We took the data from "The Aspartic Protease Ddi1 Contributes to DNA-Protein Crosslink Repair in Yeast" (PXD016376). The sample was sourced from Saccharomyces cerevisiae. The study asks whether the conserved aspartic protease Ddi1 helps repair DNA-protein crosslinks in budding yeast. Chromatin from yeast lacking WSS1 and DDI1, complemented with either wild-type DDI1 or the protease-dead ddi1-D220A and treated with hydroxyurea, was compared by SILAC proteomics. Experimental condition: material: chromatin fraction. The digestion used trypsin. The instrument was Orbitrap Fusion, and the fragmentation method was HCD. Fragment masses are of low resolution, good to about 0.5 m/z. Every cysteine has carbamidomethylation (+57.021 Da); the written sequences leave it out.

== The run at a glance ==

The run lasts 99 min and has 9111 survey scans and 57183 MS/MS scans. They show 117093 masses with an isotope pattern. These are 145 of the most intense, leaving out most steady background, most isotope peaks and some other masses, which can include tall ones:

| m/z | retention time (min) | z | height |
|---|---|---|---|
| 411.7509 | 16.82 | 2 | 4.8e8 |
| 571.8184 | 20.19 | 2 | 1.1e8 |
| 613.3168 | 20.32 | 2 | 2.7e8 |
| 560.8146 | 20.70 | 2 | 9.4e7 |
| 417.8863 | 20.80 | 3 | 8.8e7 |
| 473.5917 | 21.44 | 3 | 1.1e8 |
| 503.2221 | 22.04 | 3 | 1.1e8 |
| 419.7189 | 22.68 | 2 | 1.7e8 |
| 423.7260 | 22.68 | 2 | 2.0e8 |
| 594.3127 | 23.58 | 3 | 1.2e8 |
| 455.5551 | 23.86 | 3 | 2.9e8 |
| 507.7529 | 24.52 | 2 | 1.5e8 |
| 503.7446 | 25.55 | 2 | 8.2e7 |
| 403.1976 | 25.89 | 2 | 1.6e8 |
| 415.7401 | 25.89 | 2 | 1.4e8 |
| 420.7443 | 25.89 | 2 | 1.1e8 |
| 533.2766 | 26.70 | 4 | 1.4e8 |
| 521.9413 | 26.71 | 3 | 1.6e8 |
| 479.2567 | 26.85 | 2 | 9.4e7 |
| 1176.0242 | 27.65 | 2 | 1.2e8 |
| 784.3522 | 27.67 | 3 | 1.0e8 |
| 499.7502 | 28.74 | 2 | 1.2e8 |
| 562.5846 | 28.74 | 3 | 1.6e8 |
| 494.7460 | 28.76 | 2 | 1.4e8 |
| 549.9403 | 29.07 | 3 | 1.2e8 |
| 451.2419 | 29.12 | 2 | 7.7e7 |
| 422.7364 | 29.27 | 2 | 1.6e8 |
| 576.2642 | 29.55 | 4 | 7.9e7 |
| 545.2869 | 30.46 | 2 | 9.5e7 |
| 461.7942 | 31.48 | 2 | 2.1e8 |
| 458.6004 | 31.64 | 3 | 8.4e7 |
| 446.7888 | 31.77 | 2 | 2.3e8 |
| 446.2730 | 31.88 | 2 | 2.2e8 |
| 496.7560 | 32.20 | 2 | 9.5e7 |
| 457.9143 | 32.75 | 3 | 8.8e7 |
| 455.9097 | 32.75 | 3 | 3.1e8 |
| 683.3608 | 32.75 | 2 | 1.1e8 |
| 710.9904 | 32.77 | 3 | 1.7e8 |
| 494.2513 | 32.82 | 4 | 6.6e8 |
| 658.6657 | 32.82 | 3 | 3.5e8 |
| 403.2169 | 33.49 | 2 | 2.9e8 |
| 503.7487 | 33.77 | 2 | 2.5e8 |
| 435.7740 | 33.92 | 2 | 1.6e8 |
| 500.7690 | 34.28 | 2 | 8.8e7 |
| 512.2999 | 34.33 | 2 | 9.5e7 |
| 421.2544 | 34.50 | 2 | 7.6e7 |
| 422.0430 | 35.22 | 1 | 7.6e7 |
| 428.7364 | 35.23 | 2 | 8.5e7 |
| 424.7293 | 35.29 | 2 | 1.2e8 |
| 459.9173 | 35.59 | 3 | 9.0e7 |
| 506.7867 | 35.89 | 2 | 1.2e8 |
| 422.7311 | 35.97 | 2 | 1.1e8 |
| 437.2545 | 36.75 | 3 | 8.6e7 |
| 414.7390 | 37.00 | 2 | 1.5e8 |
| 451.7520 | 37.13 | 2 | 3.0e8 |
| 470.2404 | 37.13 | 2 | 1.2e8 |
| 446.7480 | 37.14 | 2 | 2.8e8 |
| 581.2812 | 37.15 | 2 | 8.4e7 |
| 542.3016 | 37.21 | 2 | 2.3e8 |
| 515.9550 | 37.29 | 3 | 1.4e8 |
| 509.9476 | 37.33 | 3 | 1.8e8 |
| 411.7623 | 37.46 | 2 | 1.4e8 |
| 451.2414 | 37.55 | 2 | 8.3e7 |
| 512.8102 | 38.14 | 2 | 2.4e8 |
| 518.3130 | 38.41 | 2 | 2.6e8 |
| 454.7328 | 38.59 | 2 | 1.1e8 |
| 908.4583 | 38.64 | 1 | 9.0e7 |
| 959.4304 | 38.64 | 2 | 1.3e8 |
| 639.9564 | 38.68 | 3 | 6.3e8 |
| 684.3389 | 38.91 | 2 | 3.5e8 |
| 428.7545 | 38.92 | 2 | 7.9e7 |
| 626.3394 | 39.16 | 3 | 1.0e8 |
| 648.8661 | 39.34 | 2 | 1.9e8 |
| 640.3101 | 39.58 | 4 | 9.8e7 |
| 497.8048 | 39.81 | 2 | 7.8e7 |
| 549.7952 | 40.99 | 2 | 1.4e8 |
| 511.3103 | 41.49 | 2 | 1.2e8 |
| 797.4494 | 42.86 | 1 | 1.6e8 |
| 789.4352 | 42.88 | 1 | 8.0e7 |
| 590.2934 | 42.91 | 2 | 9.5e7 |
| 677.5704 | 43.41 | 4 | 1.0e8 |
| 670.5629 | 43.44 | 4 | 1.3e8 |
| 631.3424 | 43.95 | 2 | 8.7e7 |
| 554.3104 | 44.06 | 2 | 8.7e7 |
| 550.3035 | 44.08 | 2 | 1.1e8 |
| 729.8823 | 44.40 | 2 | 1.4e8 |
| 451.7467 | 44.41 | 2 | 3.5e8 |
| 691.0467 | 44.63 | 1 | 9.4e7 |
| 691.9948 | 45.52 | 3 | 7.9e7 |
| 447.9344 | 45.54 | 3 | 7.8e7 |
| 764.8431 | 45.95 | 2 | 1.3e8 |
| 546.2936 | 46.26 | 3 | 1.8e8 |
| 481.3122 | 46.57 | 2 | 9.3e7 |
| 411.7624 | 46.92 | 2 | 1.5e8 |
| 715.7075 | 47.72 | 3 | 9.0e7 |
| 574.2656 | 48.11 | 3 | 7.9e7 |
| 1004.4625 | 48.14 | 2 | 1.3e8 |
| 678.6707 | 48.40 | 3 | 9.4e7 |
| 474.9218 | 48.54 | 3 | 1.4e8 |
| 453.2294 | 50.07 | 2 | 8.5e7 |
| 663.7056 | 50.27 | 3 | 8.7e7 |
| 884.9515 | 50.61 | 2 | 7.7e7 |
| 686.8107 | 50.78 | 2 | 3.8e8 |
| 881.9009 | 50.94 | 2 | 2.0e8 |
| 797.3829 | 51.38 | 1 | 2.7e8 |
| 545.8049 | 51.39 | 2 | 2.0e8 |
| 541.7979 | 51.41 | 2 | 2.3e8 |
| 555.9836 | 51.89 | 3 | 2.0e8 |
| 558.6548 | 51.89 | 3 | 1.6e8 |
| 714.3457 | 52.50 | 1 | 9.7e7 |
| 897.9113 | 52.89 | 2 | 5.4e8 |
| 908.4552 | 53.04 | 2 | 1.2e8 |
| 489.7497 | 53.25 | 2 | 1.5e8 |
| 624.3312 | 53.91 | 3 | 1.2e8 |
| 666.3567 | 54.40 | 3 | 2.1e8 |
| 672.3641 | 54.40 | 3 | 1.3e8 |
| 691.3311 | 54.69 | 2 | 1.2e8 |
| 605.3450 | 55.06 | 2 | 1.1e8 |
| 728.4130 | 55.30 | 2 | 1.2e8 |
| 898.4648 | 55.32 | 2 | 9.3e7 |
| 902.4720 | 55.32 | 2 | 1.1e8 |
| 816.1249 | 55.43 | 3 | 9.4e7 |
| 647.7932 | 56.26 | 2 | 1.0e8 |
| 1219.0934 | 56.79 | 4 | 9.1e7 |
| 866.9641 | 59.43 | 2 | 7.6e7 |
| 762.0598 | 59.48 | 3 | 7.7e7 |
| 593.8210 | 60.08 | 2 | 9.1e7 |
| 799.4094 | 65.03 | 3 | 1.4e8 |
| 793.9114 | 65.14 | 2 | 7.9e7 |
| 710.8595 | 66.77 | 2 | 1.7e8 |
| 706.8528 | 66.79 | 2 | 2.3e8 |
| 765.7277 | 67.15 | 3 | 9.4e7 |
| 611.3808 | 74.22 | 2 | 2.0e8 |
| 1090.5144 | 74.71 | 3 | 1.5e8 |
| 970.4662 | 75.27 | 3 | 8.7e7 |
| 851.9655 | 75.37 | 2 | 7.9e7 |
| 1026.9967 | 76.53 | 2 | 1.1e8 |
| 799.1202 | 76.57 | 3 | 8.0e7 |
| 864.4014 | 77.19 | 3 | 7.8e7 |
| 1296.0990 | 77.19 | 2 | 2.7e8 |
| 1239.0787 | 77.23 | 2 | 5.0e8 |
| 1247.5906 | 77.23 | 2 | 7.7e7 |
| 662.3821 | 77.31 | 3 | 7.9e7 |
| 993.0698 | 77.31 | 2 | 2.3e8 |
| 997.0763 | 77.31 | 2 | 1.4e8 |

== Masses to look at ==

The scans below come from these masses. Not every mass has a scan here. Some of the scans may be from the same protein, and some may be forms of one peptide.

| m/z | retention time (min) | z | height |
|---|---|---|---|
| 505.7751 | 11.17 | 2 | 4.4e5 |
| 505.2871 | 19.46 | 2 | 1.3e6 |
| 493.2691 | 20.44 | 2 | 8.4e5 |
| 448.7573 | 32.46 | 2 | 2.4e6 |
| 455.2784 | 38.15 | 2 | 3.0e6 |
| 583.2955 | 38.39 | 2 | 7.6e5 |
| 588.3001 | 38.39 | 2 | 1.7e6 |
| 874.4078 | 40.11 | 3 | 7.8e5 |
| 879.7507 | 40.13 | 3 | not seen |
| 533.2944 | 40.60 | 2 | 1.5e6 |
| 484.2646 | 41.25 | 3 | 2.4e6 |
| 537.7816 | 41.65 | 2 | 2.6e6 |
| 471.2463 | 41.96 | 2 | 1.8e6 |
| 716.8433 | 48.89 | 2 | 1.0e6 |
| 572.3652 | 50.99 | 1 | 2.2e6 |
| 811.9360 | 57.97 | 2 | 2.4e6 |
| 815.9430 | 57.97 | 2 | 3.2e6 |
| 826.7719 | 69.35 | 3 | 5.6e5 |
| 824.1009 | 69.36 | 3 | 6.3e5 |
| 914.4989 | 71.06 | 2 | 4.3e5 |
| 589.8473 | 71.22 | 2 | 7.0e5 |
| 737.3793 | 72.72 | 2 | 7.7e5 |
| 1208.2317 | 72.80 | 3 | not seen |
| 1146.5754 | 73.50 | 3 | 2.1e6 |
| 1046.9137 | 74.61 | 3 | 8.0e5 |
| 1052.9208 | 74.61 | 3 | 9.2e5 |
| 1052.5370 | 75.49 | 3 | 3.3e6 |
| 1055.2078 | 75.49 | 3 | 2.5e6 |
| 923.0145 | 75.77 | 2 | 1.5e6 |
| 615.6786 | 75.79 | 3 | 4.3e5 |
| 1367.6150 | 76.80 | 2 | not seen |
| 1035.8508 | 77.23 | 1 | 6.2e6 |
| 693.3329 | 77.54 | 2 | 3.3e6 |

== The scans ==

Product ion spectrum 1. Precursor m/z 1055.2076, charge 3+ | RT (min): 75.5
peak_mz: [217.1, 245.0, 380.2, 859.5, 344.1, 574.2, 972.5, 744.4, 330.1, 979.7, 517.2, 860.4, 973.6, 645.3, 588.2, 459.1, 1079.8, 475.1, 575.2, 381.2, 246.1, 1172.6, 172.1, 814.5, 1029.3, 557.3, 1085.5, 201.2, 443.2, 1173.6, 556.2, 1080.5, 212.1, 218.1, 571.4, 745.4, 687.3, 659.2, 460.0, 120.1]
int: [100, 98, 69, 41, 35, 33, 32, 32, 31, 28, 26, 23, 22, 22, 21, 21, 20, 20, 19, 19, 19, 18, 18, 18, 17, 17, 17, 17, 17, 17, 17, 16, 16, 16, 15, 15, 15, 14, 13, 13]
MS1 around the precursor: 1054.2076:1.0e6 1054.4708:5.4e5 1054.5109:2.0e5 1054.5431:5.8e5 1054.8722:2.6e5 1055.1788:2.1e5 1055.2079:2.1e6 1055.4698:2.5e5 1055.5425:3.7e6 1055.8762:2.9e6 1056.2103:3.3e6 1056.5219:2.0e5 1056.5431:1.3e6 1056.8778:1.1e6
Sequence: MLVDDIGDFTVTNDGATILSLLDVQHPAGK[Label:13C(6)15N(2)]
Match probability: 99%
Annotation:
imm F	120.1
y2	212.1
a2	217.1
b2	245.0
b3	344.1
y4	380.2
y4 13C	381.2
b4	459.1
y5	517.2
b5-H2O	556.2
b5	574.2
y6	645.3
a6	659.2
b6	687.3
y7	744.4
y7 13C	745.4
y16(2+)	814.5
y8	859.5
y8 13C	860.4
y9	972.5
y9 13C	973.6
y19(2+)	979.7
y20(2+)	1029.3
y21(2+)	1079.8
y10	1085.5
y11	1172.6
y11 13C	1173.6

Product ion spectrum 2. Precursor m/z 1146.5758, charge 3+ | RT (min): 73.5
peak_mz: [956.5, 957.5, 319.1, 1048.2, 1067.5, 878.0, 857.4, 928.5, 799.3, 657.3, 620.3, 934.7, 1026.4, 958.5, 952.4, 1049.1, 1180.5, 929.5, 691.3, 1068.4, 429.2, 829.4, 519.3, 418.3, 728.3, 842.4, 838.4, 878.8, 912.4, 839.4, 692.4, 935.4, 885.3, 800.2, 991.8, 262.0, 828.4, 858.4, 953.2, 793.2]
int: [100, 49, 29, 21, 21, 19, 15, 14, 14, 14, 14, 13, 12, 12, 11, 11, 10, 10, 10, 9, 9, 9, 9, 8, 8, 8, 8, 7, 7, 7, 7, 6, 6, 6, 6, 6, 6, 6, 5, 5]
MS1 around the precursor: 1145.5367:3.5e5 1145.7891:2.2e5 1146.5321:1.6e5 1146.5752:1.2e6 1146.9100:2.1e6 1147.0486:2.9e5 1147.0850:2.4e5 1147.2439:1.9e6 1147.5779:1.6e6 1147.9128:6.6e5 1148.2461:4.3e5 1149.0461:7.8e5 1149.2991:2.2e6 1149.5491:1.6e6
Sequence: RTLESGNVVPGGGCVEAALNIYLDNFATTVGSR
Match probability: 99%
Annotation:
y2	262.0
y3	319.1
y4	418.3
b8(2+)	429.2
y5	519.3
y6	620.3
y7	691.3
a8	829.4
y8	838.4
b8	857.4
b8 13C	858.4
b18(2+) or y16(2+)	878.0
a9	928.5
b19(2+)	934.7
y9	952.4
y9 13C	953.2
b9	956.5
b9 13C	957.5
b21(2+)	1048.2
y10	1067.5
y10 13C	1068.4
y11	1180.5

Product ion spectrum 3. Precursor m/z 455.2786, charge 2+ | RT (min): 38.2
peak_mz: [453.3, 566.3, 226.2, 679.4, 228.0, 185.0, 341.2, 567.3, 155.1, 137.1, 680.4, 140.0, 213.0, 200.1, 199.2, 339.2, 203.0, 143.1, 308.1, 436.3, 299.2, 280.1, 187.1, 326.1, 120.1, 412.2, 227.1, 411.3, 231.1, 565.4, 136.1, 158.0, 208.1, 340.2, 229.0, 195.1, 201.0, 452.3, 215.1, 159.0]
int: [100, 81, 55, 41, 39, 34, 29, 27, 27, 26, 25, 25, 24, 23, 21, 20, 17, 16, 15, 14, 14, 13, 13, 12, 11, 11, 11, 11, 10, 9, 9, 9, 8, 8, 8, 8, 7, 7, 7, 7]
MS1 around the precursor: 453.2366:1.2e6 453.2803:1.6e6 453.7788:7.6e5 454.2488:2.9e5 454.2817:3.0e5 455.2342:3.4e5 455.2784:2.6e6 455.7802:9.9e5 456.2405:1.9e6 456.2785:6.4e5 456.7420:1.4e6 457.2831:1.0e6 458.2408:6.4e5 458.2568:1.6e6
Sequence: ETLINIAK[Label:13C(6)15N(2)]
Match probability: 99%
Annotation:
y1-H2O	137.1
y1	155.1
a2	203.0
y2-H2O	208.1
b2-H2O	213.0
y2	226.2
b2	231.1
b3-H2O	326.1
y3	339.2
y4-NH3	436.3
y4	453.3
y5	566.3
y5 13C	567.3
y6	679.4

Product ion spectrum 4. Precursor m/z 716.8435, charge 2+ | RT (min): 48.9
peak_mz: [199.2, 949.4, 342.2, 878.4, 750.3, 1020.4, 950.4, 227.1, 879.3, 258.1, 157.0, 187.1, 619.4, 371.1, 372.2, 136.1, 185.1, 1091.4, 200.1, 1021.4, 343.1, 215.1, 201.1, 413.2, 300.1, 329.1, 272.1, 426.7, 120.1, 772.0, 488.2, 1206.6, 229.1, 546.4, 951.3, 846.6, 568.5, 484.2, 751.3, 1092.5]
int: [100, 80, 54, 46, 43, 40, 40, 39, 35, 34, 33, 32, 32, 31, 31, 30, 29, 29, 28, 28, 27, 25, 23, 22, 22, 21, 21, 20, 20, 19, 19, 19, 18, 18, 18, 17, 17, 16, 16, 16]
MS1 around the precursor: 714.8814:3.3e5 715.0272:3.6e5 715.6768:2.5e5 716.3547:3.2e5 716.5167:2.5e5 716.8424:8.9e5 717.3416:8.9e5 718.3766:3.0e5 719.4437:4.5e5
Sequence: LLDAAAQMMSESR[Label:13C(6)15N(4)]
Match probability: 99%
Annotation:
y1	185.1
a2	199.2
b2	227.1
y2	272.1
b3	342.2
b4	413.2
b5	484.2
y4	488.2
y10(2+)	546.4
y5	619.4
y6	750.3
y6 13C	751.3
y7	878.4
y8	949.4
y8 13C	950.4
y9	1020.4
y9 13C	1021.4
y10	1091.4
y10 13C	1092.5
y11	1206.6

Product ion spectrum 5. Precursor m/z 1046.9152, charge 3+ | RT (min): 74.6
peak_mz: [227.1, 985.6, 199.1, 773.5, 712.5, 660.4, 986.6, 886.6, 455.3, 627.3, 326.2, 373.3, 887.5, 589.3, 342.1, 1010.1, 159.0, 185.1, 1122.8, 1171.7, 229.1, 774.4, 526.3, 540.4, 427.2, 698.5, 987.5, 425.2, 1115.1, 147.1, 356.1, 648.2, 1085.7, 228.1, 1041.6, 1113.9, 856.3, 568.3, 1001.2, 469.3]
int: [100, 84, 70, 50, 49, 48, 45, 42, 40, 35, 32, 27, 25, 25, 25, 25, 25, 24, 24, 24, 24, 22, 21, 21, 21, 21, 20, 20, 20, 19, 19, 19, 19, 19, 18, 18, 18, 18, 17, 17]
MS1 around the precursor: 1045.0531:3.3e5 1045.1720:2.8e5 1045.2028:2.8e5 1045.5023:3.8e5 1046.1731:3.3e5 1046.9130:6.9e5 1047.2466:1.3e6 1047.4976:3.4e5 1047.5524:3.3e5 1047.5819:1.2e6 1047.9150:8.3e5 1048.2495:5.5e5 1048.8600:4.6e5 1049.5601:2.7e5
Sequence: ILVELAQQQDREIGDGTTSVVIIASELLK
Match probability: 99%
Annotation:
y1	147.1
a2	199.1
b2	227.1
b3	326.2
y3-NH3	356.1
y3	373.3
b4	455.3
a5	540.4
b5	568.3
y5	589.3
y6	660.4
b12(2+)	712.5
y7	773.5
y7 13C	774.4
y8	886.6
y8 13C	887.5
y9	985.6
y9 13C	986.6
y19(2+)	1001.2
y21(2+)	1122.8
y11	1171.7

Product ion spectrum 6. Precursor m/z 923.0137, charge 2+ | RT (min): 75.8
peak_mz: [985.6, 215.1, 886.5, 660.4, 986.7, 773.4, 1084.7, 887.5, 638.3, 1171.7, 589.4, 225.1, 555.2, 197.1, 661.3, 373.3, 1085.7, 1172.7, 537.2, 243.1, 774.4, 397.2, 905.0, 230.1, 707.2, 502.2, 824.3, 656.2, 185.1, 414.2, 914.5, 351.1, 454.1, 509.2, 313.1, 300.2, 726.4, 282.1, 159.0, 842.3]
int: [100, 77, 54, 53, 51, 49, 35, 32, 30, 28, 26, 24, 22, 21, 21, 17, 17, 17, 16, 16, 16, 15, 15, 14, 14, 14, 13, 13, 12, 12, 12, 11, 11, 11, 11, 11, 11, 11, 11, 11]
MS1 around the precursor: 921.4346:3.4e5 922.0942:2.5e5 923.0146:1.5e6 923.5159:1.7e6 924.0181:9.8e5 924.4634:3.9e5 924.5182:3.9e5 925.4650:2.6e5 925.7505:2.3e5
Relative to scan 5, this peptide measures about 1293.71 Da lighter. Shared peaks include that scan's y3, y5, y6, y7, y8, y9 and y11.
Sequence: EIGDGTTSVVIIASELLK
Match probability: 99%
Annotation:
a2	215.1
b2-H2O	225.1
b2	243.1
b3-H2O	282.1
b3	300.2
y3	373.3
b4-H2O	397.2
b5-H2O	454.1
y4	502.2
b6-H2O	555.2
y5	589.4
b7-H2O	656.2
y6	660.4
y6 13C	661.3
y7	773.4
y7 13C	774.4
b9-H2O	842.3
y8	886.5
y8 13C	887.5
y9	985.6
y9 13C	986.7
y10	1084.7
y10 13C	1085.7
y11	1171.7
y11 13C	1172.7

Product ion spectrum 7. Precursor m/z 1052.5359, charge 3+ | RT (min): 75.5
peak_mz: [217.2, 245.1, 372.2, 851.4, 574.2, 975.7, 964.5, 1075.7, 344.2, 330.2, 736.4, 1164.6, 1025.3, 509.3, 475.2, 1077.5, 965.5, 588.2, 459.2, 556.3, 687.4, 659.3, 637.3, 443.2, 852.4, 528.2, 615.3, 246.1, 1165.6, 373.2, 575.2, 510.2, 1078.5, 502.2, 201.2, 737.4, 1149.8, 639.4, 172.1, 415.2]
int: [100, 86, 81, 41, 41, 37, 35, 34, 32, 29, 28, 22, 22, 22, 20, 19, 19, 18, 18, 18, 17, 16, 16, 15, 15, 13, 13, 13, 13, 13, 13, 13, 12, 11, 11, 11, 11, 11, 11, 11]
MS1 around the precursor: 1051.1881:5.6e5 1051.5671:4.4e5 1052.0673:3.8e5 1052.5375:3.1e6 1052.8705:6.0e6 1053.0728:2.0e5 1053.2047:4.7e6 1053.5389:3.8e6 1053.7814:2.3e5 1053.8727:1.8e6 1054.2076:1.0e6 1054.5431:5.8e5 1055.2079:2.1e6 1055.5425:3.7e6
Relative to scan 1, the neutral mass is about 8.02 Da lighter. Shared peaks include that scan's b2, b3, b4, b5 and b6. Shifted by that mass: that scan's y4 to 372.2, y5 to 509.3, y6 to 637.3, y7 to 736.4, y8 to 851.4.
Sequence: MLVDDIGDFTVTNDGATILSLLDVQHPAGK
Match probability: 99%
Annotation:
a2	217.2
b2	245.1
b3	344.2
y4	372.2
y4 13C	373.2
b4	459.2
y5	509.3
b5-H2O	556.3
b5	574.2
b5 13C	575.2
y6	637.3
y12(2+)	639.4
a6	659.3
b6	687.4
y7	736.4
y7 13C	737.4
y8	851.4
y8 13C	852.4
y9	964.5
y9 13C	965.5
y19(2+)	975.7
y20(2+)	1025.3
y21(2+)	1075.7
y10	1077.5
y10 13C	1078.5
y11	1164.6
y11 13C	1165.6

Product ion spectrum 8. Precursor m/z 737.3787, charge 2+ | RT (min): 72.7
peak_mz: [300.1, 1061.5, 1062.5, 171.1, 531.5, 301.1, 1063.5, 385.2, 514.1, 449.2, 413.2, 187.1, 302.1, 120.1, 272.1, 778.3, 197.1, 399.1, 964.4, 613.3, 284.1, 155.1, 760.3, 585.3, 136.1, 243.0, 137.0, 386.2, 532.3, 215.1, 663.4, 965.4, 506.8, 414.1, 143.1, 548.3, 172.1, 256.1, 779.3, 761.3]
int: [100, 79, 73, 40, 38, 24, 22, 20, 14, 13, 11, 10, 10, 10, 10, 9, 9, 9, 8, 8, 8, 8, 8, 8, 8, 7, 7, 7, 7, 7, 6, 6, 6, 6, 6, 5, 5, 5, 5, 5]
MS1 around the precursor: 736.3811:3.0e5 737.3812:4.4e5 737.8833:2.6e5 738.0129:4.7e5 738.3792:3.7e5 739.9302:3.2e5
Sequence: LGEIPWDDVFFK[Label:13C(6)15N(2)]
Match probability: 99%
Annotation:
imm F	120.1
a2	143.1
y1	155.1
b2	171.1
a3	272.1
y2-H2O	284.1
b3	300.1
y2	302.1
a4	385.2
b4	413.2
y3	449.2
y8(2+)	531.5
y4	548.3
y5	663.4
y6-H2O	760.3
y6	778.3
y6 13C	779.3
y7	964.4
y7 13C	965.4
y8	1061.5

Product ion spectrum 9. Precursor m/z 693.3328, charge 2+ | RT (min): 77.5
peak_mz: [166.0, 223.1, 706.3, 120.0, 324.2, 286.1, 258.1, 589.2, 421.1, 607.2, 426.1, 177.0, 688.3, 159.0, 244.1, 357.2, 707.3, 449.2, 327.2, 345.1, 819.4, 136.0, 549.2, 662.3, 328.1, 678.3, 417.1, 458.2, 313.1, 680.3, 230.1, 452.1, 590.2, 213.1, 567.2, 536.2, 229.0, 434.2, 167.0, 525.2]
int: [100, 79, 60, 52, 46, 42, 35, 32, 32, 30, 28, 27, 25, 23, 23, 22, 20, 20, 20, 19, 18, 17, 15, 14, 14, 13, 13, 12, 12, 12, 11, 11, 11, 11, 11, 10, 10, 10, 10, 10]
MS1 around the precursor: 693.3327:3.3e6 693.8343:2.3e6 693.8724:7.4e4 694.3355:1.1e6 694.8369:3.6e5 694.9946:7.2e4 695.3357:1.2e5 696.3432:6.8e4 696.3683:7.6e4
Sequence: N[Deamidated]GIYSAVIDQTGF
Match probability: 98%
Annotation:
imm F	120.0
imm Y	136.0
y1	166.0
y2	223.1
a3	258.1
b3	286.1
y3	324.2
a4	421.1
y4-H2O	434.2
b4	449.2
y4	452.1
b5	536.2
y5-H2O	549.2
y5	567.2
b6-H2O	589.2
b6	607.2
a7	678.3
y6	680.3
b7-H2O	688.3
b7	706.3
b7 13C	707.3
b8	819.4

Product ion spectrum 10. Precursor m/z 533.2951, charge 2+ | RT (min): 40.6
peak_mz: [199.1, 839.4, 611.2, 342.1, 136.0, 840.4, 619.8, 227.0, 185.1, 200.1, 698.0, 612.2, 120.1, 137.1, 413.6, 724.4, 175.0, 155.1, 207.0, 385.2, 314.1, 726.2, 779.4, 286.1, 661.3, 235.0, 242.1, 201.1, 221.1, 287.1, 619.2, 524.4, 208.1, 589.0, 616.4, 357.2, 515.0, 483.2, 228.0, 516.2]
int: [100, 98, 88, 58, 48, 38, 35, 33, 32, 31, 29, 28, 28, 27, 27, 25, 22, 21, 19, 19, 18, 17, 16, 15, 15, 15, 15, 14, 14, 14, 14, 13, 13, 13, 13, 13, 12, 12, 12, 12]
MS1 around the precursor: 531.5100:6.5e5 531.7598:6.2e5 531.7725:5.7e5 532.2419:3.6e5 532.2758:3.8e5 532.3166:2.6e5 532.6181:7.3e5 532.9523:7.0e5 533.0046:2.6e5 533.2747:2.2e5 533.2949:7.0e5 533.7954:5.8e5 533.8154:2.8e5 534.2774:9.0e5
Sequence: LIDLPAEER[Label:13C(6)15N(4)]
Match probability: 99%
Annotation:
y1	185.1
a2	199.1
b2	227.0
y2 or a3	314.1
b3	342.1
prec-H2O(2+)	524.4
y5	611.2
y5 13C	612.2
y6	724.4
y7	839.4
y7 13C	840.4

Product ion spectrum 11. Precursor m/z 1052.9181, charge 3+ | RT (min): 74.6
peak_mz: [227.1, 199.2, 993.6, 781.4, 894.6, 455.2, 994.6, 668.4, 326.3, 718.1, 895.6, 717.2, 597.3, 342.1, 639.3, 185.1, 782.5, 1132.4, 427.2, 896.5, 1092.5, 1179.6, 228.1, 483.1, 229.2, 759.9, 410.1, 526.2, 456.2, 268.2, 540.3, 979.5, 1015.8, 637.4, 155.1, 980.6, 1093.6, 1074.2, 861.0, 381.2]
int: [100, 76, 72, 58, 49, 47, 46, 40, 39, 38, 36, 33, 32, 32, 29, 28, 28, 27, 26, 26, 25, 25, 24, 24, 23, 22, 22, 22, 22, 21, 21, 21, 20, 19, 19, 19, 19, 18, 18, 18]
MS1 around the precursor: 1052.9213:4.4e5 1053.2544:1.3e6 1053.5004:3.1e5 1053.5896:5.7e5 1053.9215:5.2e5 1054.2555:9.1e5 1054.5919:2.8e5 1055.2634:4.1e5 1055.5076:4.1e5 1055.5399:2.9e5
Against scan 5, the neutral mass is about 18.01 Da heavier. The peaks in common include that scan's b2, b3 and b4.
Sequence: ILVELAQQQDR[Label:13C(6)15N(4)]EIGDGTTSVVIIASELLK[Label:13C(6)15N(2)]
Match probability: 99%
Annotation:
y1	155.1
a2	199.2
b2	227.1
y2	268.2
b3	326.3
y3	381.2
a4	427.2
b4	455.2
y5	597.3
b6	639.3
y6	668.4
b12(2+)	717.2
y7	781.4
y7 13C	782.5
y8	894.6
y9	993.6
y9 13C	994.6
y10	1092.5
y10 13C	1093.6
b21(2+)	1132.4
y11 or b22-H2O(2+)	1179.6

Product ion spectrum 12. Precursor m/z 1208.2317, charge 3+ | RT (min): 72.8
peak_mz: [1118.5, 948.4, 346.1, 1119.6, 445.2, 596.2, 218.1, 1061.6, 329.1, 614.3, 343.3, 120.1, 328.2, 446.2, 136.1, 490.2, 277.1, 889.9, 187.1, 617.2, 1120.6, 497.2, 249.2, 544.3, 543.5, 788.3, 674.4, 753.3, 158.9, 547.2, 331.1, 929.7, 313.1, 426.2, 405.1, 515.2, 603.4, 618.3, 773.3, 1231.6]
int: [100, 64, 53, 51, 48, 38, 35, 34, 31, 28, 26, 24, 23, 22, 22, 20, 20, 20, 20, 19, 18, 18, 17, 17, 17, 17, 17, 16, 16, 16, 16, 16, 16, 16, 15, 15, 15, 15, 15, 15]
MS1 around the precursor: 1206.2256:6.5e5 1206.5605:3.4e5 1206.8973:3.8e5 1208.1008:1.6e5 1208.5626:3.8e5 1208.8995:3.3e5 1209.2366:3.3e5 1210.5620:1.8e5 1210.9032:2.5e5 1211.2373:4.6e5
Sequence: ATGATLVSSMSNLEGEETFESSYLGLCDEVVQAK
Match probability: 90%
Annotation:
imm F	120.1
imm Y	136.1
y2	218.1
y3-H2O	328.2
y3-NH3	329.1
y3	346.1
y4	445.2
b6-H2O	497.2
b6	515.2
y5	544.3
b7-H2O	596.2
b7	614.3
y7 or b9	788.3
b18(2+)	889.9
y8	948.4
y9	1061.6
y10	1118.5
y10 13C	1119.6
y11	1231.6

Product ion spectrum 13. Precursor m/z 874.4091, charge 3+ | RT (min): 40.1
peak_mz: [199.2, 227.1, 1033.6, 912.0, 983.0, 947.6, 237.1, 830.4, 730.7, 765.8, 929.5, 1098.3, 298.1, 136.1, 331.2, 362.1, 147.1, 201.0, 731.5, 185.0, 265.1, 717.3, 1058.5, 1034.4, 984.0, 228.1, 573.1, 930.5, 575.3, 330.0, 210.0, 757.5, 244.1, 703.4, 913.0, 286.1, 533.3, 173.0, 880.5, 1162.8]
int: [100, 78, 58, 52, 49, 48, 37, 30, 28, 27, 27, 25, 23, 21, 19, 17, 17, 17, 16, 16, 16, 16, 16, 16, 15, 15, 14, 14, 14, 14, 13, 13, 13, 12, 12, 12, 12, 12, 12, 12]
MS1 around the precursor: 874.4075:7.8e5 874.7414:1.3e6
Sequence: ILAEETAAYENNEDEPEKEDALK
Match probability: 99%
Annotation:
imm Y	136.1
y1	147.1
a2	199.2
b2	227.1
b3	298.1
y3	331.2
y5	575.3
y6	703.4
y13(2+)	765.8
y14(2+)	830.4
y15(2+)	912.0
y8	929.5
y8 13C	930.5
y16(2+)	947.6
y17(2+)	983.0
y18(2+)	1033.6
y9	1058.5
y19(2+)	1098.3
y20(2+)	1162.8

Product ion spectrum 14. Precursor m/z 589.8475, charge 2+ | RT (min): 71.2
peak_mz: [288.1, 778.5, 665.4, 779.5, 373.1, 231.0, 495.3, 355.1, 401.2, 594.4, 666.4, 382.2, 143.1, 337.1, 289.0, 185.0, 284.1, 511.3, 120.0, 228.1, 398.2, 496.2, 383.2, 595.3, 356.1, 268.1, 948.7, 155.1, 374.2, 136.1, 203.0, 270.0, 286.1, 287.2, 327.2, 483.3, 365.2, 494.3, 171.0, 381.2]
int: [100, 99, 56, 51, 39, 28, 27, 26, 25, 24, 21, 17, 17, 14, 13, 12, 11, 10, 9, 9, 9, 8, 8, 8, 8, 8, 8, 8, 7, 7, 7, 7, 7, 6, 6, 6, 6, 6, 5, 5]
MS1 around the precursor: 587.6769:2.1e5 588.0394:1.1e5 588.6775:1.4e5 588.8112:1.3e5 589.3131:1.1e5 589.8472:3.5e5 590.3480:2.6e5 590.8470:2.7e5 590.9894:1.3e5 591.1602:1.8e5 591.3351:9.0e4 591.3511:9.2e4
Sequence: DDGILAVLNIK[Label:13C(6)15N(2)]
Match probability: 99%
Annotation:
y1	155.1
a2	203.0
b2	231.0
y2	268.1
b3-H2O	270.0
b3	288.1
y3-NH3	365.2
a4	373.1
y3	382.2
b4	401.2
y4	495.3
y5	594.4
y5 13C	595.3
y6	665.4
y6 13C	666.4
y7	778.5
y7 13C	779.5
y9	948.7

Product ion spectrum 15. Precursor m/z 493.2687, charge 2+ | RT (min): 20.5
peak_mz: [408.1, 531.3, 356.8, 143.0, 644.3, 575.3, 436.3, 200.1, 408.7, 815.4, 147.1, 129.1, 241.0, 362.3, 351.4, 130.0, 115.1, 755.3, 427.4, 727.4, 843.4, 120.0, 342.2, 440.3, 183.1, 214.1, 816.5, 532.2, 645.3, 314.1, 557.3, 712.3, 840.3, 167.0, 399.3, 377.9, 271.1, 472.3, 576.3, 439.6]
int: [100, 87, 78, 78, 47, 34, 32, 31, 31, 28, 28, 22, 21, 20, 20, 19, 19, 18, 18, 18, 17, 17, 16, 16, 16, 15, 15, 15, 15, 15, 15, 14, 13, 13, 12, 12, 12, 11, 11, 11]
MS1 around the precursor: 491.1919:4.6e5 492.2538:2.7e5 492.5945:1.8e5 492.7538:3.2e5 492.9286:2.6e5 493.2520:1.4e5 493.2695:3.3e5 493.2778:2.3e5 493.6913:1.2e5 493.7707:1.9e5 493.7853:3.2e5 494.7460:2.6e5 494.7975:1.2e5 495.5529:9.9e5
Sequence: AAAQIPESAK
Match probability: 99%
Annotation:
a2	115.1
y1-H2O	129.1
b2	143.0
y1	147.1
y2-H2O	200.1
b3	214.1
b4	342.2
y5	531.3
y5 13C	532.2
y6	644.3
y6 13C	645.3
y7-NH3	755.3
y8	843.4

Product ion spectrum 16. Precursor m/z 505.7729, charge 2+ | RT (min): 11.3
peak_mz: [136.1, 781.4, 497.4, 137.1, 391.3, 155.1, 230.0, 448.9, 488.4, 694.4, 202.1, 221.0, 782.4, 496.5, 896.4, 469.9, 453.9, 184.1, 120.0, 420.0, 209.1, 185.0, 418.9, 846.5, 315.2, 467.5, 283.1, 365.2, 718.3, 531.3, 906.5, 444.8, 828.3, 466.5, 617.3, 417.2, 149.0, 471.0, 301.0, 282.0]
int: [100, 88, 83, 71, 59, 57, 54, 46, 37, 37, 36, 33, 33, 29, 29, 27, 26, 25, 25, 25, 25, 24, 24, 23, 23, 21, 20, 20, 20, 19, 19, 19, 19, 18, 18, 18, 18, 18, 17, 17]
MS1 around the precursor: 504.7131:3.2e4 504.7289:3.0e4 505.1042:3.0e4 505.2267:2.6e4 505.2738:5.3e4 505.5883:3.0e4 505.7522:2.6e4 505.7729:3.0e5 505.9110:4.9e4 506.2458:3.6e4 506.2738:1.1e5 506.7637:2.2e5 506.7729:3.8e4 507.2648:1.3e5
Sequence: NDSYR[Label:13C(6)15N(4)]PIK[Label:13C(6)15N(2)]
Match probability: 99%
Annotation:
imm Y	136.1
y1	155.1
a2	202.1
b2	230.0
y3	365.2
y6(2+)	391.3
y7(2+)	448.9
prec-H2O(2+)	496.5
y4	531.3
y5	694.4
y6	781.4
y6 13C	782.4
y7	896.4

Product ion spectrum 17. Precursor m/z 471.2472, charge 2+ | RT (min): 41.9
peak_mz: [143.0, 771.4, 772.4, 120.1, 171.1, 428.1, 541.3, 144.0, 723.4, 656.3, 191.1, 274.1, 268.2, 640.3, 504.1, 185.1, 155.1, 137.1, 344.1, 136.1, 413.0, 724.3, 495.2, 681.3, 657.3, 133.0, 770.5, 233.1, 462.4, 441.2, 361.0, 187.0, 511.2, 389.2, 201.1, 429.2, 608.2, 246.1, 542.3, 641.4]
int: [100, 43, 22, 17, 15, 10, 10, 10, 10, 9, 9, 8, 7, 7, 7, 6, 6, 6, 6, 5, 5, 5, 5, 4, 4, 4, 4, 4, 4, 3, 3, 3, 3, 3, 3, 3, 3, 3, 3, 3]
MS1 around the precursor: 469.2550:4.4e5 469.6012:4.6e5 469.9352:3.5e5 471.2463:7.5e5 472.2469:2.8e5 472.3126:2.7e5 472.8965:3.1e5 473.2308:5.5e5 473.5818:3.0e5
Sequence: GIDDLCLK[Label:13C(6)15N(2)]
Match probability: 99%
Annotation:
y1-H2O	137.1
a2	143.0
y1	155.1
b2	171.1
y3	428.1
y3 13C	429.2
y4	541.3
y4 13C	542.3
y5 or b6-H2O	656.3
y6	771.4
y6 13C	772.4

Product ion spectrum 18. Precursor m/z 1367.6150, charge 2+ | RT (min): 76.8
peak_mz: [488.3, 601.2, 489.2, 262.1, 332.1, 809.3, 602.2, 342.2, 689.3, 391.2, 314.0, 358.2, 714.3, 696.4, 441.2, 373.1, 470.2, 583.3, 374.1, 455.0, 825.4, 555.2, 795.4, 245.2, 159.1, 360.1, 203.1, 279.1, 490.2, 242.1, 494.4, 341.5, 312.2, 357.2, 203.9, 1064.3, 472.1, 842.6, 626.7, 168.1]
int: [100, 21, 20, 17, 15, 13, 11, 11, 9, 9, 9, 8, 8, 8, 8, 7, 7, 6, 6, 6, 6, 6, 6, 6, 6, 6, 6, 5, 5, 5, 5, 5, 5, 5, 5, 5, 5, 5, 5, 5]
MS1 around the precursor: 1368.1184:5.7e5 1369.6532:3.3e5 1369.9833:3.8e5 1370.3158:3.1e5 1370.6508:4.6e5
Sequence: DSEIDEEDMFNLPDELQLLPEDK
Match probability: 90%
Annotation:
b2	203.1
y2-NH3	245.2
y2	262.1
b3-H2O	314.0
b3	332.1
y3-H2O	373.1
y3	391.2
y4-H2O	470.2
y4	488.3
y4 13C	489.2
y5-H2O	583.3
y5	601.2
b6	689.3
y6-H2O or y12-H2O(2+)	696.4
y6	714.3
y7-NH3	825.4
y7	842.6
b9	1064.3

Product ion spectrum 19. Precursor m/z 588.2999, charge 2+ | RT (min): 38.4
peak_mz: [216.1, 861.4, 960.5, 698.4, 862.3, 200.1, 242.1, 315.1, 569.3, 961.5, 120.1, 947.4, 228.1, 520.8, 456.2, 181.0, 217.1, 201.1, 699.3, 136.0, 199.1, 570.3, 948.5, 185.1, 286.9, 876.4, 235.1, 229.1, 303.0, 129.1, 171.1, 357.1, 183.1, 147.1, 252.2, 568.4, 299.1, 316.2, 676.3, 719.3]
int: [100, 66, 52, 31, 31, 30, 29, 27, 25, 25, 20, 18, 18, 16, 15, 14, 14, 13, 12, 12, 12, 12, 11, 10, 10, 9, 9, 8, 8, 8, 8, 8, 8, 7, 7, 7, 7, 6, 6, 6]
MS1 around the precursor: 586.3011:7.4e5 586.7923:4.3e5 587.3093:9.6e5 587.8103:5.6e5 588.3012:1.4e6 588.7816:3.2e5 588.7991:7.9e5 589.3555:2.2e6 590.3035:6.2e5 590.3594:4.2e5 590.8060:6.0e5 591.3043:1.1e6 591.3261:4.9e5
Sequence: SQVYEIVDGR[Label:13C(6)15N(4)]
Match probability: 99%
Annotation:
imm Y	136.0
y1	185.1
b2-NH3	199.1
b2	216.1
y2	242.1
b3	315.1
y3	357.1
y4	456.2
y5	569.3
y5 13C	570.3
y6	698.4
y6 13C	699.3
y7	861.4
y7 13C	862.3
y8	960.5
y8 13C	961.5

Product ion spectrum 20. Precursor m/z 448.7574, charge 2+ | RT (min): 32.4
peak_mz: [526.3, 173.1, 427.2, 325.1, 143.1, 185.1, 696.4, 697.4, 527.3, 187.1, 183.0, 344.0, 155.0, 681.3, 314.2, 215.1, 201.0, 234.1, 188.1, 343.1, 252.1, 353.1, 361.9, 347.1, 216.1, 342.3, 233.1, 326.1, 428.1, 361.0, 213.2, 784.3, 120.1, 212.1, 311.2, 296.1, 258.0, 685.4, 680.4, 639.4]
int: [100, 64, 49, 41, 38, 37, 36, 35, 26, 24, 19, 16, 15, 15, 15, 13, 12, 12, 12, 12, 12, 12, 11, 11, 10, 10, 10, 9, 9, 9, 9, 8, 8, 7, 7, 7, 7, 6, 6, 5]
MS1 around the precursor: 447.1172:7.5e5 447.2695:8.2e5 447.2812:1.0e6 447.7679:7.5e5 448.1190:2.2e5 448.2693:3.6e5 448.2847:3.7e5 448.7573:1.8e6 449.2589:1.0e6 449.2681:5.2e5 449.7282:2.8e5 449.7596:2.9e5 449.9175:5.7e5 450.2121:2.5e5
Sequence: EAGIVLER[Label:13C(6)15N(4)]
Match probability: 99%
Annotation:
a2	173.1
b2-H2O	183.0
y1	185.1
b2	201.0
b3	258.0
y2-H2O	296.1
y5-H2O(2+)	311.2
y2	314.2
a4	343.1
b4-H2O	353.1
y3	427.2
y3 13C	428.1
y4	526.3
y4 13C	527.3
y5	639.4
y6	696.4

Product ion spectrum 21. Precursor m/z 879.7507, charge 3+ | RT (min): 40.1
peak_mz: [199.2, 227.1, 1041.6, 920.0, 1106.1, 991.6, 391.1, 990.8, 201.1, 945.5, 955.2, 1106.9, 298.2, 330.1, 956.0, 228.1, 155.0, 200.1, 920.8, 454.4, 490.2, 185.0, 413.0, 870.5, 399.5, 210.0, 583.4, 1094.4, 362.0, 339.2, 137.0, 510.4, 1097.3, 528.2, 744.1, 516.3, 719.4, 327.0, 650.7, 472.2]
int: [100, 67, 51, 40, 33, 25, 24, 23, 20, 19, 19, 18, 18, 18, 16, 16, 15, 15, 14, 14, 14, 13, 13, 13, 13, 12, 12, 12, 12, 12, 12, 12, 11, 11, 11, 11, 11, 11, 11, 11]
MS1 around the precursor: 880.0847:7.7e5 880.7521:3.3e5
Against scan 13, this peptide measures about 16.02 Da heavier. The peaks in common include that scan's b2 and b3. Moved by the same mass, divided by the ion's charge: scan 13's y6 to 719.4, y8 to 945.5, y15(2+) to 920.0, y17(2+) to 990.8, y18(2+) to 1041.6.
Sequence: ILAEETAAYENNEDEPEK[Label:13C(6)15N(2)]EDALK[Label:13C(6)15N(2)]
Match probability: 99%
Annotation:
y1-H2O	137.0
y1	155.0
a2	199.2
b2	227.1
b3	298.2
y3	339.2
y4	454.4
y5	583.4
y6	719.4
y15(2+)	920.0
y8	945.5
y17(2+)	990.8
y18(2+)	1041.6
y19(2+)	1106.1

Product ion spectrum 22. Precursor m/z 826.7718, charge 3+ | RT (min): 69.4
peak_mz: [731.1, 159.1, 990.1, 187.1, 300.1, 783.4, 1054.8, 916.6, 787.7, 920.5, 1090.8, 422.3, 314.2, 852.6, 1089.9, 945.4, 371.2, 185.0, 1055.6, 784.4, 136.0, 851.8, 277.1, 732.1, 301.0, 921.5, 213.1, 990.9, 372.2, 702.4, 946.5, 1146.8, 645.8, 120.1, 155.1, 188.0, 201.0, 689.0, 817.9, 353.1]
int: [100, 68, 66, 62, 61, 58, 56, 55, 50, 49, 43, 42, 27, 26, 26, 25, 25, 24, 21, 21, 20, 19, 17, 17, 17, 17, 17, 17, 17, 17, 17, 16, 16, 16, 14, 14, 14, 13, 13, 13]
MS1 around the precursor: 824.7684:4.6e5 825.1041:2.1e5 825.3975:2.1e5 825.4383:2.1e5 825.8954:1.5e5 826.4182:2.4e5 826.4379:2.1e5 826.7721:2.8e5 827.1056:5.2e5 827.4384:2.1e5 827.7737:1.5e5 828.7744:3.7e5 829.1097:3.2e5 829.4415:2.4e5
Sequence: SVLAEFEELGIEQIHPYTPGLK[Label:13C(6)15N(2)]
Match probability: 99%
Annotation:
imm F	120.1
imm Y	136.0
y1	155.1
a2	159.1
b2	187.1
b3	300.1
b4-H2O	353.1
b4	371.2
y4	422.3
y11(2+)	645.8
y12(2+)	702.4
y13(2+)	731.1
y7	783.4
y7 13C	784.4
y14(2+)	787.7
y15(2+)	851.8
y16(2+)	916.6
y8	920.5
y8 13C	921.5
y17(2+)	990.1
y18(2+)	1054.8
y19(2+)	1089.9
y20(2+)	1146.8

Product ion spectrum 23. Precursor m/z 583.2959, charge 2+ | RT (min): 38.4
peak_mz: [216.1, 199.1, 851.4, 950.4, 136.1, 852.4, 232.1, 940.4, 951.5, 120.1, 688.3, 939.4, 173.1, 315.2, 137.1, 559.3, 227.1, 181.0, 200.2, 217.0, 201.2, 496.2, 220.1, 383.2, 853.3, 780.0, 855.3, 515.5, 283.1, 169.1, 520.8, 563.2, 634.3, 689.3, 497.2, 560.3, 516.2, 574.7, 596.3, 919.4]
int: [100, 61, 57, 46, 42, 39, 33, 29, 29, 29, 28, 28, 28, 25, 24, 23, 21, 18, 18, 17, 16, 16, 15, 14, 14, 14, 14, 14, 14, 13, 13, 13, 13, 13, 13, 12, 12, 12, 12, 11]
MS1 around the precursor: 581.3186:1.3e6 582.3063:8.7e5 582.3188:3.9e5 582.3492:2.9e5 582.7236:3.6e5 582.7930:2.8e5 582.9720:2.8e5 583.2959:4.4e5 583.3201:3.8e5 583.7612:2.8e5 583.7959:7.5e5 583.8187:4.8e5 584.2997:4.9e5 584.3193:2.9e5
Compared with scan 19, the neutral mass is about 10.01 Da lighter. The peaks in common include scan 19's b2 and b3. Moved by the same mass: scan 19's y2 to 232.1, y5 to 559.3, y6 to 688.3, y7 to 851.4, y8 to 950.4.
Sequence: SQVYEIVDGR
Match probability: 99%
Annotation:
imm Y	136.1
b2-NH3	199.1
b2	216.1
y2	232.1
b3	315.2
y5	559.3
y6	688.3
y6 13C	689.3
y7	851.4
y7 13C	852.4
y8	950.4
y8 13C	951.5

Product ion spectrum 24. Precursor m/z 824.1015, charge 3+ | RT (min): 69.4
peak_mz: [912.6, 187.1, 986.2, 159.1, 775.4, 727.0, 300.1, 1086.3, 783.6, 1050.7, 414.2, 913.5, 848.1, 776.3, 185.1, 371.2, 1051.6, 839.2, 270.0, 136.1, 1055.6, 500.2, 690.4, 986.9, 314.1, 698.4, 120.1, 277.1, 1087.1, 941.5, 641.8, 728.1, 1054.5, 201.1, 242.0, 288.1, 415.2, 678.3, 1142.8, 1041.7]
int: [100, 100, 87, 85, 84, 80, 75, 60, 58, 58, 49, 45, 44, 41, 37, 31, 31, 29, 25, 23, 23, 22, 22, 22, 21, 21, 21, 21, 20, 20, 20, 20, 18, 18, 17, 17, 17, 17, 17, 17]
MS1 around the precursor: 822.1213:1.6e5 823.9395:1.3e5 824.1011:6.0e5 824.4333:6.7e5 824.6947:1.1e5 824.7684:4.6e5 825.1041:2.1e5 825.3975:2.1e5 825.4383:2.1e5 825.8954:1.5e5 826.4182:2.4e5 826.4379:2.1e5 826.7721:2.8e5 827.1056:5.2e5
Compared with scan 22, the neutral mass is about 8.01 Da lighter. Recurring here: that scan's b2, b3 and b4. Shifted by that mass, divided by the ion's charge: scan 22's y4 to 414.2, y7 to 775.4, y11(2+) to 641.8, y12(2+) to 698.4, y13(2+) to 727.0.
Sequence: SVLAEFEELGIEQIHPYTPGLK
Match probability: 99%
Annotation:
imm F	120.1
imm Y	136.1
a2	159.1
b2	187.1
b3	300.1
b4	371.2
y4	414.2
y4 13C	415.2
b5	500.2
y11(2+)	641.8
y6	678.3
y12(2+)	698.4
y13(2+)	727.0
y7	775.4
y14(2+)	783.6
y15(2+)	848.1
y16(2+) or y8	912.6
y17(2+)	986.2
y18(2+)	1050.7
y19(2+)	1086.3
y20(2+)	1142.8

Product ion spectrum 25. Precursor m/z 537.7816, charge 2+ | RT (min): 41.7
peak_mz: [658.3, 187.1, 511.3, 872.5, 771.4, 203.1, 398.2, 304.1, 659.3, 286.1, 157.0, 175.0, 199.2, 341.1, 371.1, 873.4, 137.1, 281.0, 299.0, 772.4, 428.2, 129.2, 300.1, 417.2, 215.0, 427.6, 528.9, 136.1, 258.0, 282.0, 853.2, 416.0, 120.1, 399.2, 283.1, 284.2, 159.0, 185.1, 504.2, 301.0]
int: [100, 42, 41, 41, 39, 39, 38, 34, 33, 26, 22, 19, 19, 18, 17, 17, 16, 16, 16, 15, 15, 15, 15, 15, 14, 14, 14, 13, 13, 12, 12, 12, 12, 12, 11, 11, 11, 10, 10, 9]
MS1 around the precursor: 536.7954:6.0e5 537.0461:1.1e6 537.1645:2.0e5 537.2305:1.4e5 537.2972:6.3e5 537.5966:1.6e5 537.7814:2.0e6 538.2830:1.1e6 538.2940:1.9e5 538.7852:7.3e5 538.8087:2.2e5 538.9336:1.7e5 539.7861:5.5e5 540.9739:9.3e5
Sequence: SDTLFLGGEK[Label:13C(6)15N(2)]
Match probability: 99%
Annotation:
imm F	120.1
y1-H2O	137.1
a2	175.0
b2-H2O	185.1
b2	203.1
y2	284.2
b3-H2O	286.1
b3	304.1
y3	341.1
y4	398.2
b4	417.2
y5	511.3
prec-H2O(2+)	528.9
y6	658.3
y6 13C	659.3
y7	771.4
y7 13C	772.4
y8	872.5
y8 13C	873.4

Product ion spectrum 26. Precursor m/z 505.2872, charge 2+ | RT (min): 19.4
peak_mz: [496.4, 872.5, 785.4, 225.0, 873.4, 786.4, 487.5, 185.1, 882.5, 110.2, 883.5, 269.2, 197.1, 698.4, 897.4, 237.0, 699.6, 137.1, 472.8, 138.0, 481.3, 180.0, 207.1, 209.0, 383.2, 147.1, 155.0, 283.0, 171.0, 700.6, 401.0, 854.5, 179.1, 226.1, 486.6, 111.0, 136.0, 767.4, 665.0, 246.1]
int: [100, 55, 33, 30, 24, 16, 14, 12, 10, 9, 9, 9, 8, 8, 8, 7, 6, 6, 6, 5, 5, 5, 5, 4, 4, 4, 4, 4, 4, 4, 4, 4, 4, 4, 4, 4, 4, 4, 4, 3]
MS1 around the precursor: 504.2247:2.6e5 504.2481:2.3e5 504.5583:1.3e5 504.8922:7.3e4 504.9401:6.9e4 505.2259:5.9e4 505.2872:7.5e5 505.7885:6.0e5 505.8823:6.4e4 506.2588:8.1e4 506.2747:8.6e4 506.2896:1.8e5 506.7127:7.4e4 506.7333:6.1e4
Sequence: HSSSSIILR[Label:13C(6)15N(4)]
Match probability: 99%
Annotation:
y1	185.1
a2	197.1
b2-H2O	207.1
b2	225.0
prec-H2O(2+)	496.4
y6	698.4
y7-H2O	767.4
y7	785.4
y7 13C	786.4
y8-H2O	854.5
y8	872.5
y8 13C	873.4

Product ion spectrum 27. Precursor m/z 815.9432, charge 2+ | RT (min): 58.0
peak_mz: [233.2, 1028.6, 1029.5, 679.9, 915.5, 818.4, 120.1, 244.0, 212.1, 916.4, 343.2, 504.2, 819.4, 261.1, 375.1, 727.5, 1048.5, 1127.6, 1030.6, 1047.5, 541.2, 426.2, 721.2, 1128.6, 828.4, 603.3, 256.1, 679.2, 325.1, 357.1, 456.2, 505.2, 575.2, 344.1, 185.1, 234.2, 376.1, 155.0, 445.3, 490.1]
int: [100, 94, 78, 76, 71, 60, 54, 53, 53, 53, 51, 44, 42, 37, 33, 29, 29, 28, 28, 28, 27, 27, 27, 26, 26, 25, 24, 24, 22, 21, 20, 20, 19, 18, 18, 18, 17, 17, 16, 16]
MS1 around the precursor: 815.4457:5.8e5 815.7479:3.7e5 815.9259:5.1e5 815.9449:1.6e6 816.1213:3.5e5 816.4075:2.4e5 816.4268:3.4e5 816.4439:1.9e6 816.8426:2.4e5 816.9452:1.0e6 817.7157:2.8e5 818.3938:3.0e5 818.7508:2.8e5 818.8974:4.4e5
Sequence: FINEVLSTSVDTLGK[Label:13C(6)15N(2)]
Match probability: 99%
Annotation:
y1	155.0
y2	212.1
a2	233.2
b2	261.1
y3	325.1
b3-H2O	357.1
b3	375.1
y4	426.2
b4	504.2
b4 13C	505.2
y5	541.2
a5	575.2
b5	603.3
y7	727.5
y8	828.4
y9	915.5
y9 13C	916.4
y10	1028.6
y10 13C	1029.5
y11	1127.6

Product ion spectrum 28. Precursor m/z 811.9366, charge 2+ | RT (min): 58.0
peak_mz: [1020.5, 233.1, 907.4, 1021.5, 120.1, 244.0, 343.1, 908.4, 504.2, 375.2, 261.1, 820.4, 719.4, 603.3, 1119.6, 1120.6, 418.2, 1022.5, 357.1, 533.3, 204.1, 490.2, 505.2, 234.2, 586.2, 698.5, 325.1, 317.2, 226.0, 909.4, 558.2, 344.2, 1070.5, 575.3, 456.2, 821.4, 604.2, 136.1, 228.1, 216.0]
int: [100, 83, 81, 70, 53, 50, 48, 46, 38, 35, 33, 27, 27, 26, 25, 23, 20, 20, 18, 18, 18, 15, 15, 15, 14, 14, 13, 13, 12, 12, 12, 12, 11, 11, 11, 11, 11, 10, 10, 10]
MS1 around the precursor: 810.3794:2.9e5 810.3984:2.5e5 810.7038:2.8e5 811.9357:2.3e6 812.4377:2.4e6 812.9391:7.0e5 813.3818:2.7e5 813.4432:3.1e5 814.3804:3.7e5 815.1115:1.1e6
Relative to scan 27, the neutral mass is about 8.01 Da lighter. The peaks in common include that scan's b2, b3, b4 and b5. Moved by the same mass: scan 27's y2 to 204.1, y3 to 317.2, y4 to 418.2, y5 to 533.3, y7 to 719.4.
Sequence: FINEVLSTSVDTLGK
Match probability: 99%
Annotation:
y2	204.1
a2	233.1
b2	261.1
y3	317.2
b3-H2O	357.1
b3	375.2
y4	418.2
b4	504.2
b4 13C	505.2
y5	533.3
a5	575.3
b5-NH3	586.2
b5	603.3
b5 13C	604.2
b6-H2O	698.5
y7	719.4
y8	820.4
y8 13C	821.4
y9	907.4
y9 13C	908.4
y10	1020.5
y10 13C	1021.5
y11	1119.6

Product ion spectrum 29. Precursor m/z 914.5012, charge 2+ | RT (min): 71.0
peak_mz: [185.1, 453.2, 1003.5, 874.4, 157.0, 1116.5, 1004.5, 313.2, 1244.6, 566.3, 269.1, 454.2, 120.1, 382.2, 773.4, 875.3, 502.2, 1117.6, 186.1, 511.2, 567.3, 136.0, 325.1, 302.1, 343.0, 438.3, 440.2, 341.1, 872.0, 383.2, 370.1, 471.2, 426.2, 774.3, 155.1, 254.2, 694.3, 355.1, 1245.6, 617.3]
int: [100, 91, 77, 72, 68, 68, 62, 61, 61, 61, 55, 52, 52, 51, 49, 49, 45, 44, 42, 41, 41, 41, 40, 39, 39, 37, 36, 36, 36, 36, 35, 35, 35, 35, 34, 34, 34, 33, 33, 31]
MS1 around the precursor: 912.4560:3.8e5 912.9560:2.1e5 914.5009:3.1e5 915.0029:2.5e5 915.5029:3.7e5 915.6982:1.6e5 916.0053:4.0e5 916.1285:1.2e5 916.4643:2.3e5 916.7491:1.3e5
Sequence: ALQGTIGAIETGVDSIFK[Label:13C(6)15N(2)]
Match probability: 99%
Annotation:
imm F	120.1
y1	155.1
a2	157.0
b2	185.1
y2	302.1
b3	313.2
b4	370.1
b5-H2O	453.2
b5	471.2
y4	502.2
b6-H2O	566.3
y5	617.3
b8-H2O	694.3
y7	773.4
y8	874.4
y8 13C	875.3
y9	1003.5
y9 13C	1004.5
y10	1116.5
y10 13C	1117.6
y12	1244.6
y12 13C	1245.6

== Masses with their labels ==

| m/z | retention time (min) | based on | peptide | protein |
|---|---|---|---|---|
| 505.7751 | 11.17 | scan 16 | NDSYR[Label:13C(6)15N(4)]PIK[Label:13C(6)15N(2)] | HGH1 |
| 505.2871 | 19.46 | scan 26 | HSSSSIILR[Label:13C(6)15N(4)] | TCP1 |
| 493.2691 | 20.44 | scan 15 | AAAQIPESAK | HOS3 |
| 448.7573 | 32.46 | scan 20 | EAGIVLER[Label:13C(6)15N(4)] | TCP1 |
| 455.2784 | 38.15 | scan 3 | ETLINIAK[Label:13C(6)15N(2)] | TCP1 |
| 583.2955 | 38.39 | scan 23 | SQVYEIVDGR | GSC2 |
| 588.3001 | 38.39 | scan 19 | SQVYEIVDGR[Label:13C(6)15N(4)] | GSC2 |
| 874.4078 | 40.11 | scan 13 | ILAEETAAYENNEDEPEKEDALK | GSC2 |
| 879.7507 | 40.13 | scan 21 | ILAEETAAYENNEDEPEK[Label:13C(6)15N(2)]EDALK[Label:13C(6)15N(2)] | GSC2 |
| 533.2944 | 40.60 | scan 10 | LIDLPAEER[Label:13C(6)15N(4)] | GSC2 |
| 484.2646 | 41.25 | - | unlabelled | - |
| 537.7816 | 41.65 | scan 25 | SDTLFLGGEK[Label:13C(6)15N(2)] | TCP1 |
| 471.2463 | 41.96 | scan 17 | GIDDLCLK[Label:13C(6)15N(2)] | TCP1 |
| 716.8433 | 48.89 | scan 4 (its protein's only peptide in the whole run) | LLDAAAQMMSESR[Label:13C(6)15N(4)] | RAD51 (rests on one peptide) |
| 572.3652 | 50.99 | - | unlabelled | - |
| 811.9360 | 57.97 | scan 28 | FINEVLSTSVDTLGK | TCP1 |
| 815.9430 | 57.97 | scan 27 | FINEVLSTSVDTLGK[Label:13C(6)15N(2)] | TCP1 |
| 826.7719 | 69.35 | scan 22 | SVLAEFEELGIEQIHPYTPGLK[Label:13C(6)15N(2)] | GSC2 |
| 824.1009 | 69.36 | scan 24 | SVLAEFEELGIEQIHPYTPGLK | GSC2 |
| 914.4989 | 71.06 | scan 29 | ALQGTIGAIETGVDSIFK[Label:13C(6)15N(2)] | HOS3 |
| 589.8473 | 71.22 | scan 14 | DDGILAVLNIK[Label:13C(6)15N(2)] | HGH1 |
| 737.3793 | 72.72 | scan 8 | LGEIPWDDVFFK[Label:13C(6)15N(2)] | GSC2 |
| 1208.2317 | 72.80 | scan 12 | ATGATLVSSMSNLEGEETFESSYLGLCDEVVQAK | TCP1 |
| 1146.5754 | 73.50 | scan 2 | RTLESGNVVPGGGCVEAALNIYLDNFATTVGSR | TCP1 |
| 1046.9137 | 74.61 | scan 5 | ILVELAQQQDREIGDGTTSVVIIASELLK | TCP1 |
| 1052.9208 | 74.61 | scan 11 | ILVELAQQQDR[Label:13C(6)15N(4)]EIGDGTTSVVIIASELLK[Label:13C(6)15N(2)] | TCP1 |
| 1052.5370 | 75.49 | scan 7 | MLVDDIGDFTVTNDGATILSLLDVQHPAGK | TCP1 |
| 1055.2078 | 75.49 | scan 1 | MLVDDIGDFTVTNDGATILSLLDVQHPAGK[Label:13C(6)15N(2)] | TCP1 |
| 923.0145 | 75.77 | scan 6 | EIGDGTTSVVIIASELLK | TCP1 |
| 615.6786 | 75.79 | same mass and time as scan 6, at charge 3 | EIGDGTTSVVIIASELLK | TCP1 |
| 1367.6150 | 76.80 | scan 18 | DSEIDEEDMFNLPDELQLLPEDK | HGH1 |
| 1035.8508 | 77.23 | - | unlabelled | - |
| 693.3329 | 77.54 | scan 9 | N[Deamidated]GIYSAVIDQTGF | RRP9 |

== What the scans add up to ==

- Scans 1, 2, 3, 5, 6, 7, 11, 12, 17, 20, 25, 26, 27 and 28: 11 peptides of T-complex protein 1 subunit alpha (TCP1, P12612). These scans cover residues 10-19, 52-110, 139-161, 277-284, 301-308, 332-365, 380-388 and 411-443 of its 559 residues.
- Scans 8, 10, 13, 19, 21, 22, 23 and 24: 5 peptides of 1,3-beta-glucan synthase component GSC2 (GSC2, P40989). These scans cover residues 386-395, 433-441, 445-456, 912-934 and 1136-1157 of its 1895 residues.
- Scans 14, 16 and 18: 3 peptides of Protein HGH1 (HGH1, P48362). These scans cover residues 41-48, 121-131 and 269-291 of its 394 residues.
- Scans 15 and 29: 2 peptides of Histone deacetylase HOS3 (HOS3, Q02959). These scans cover residues 32-41 and 158-175 of its 697 residues.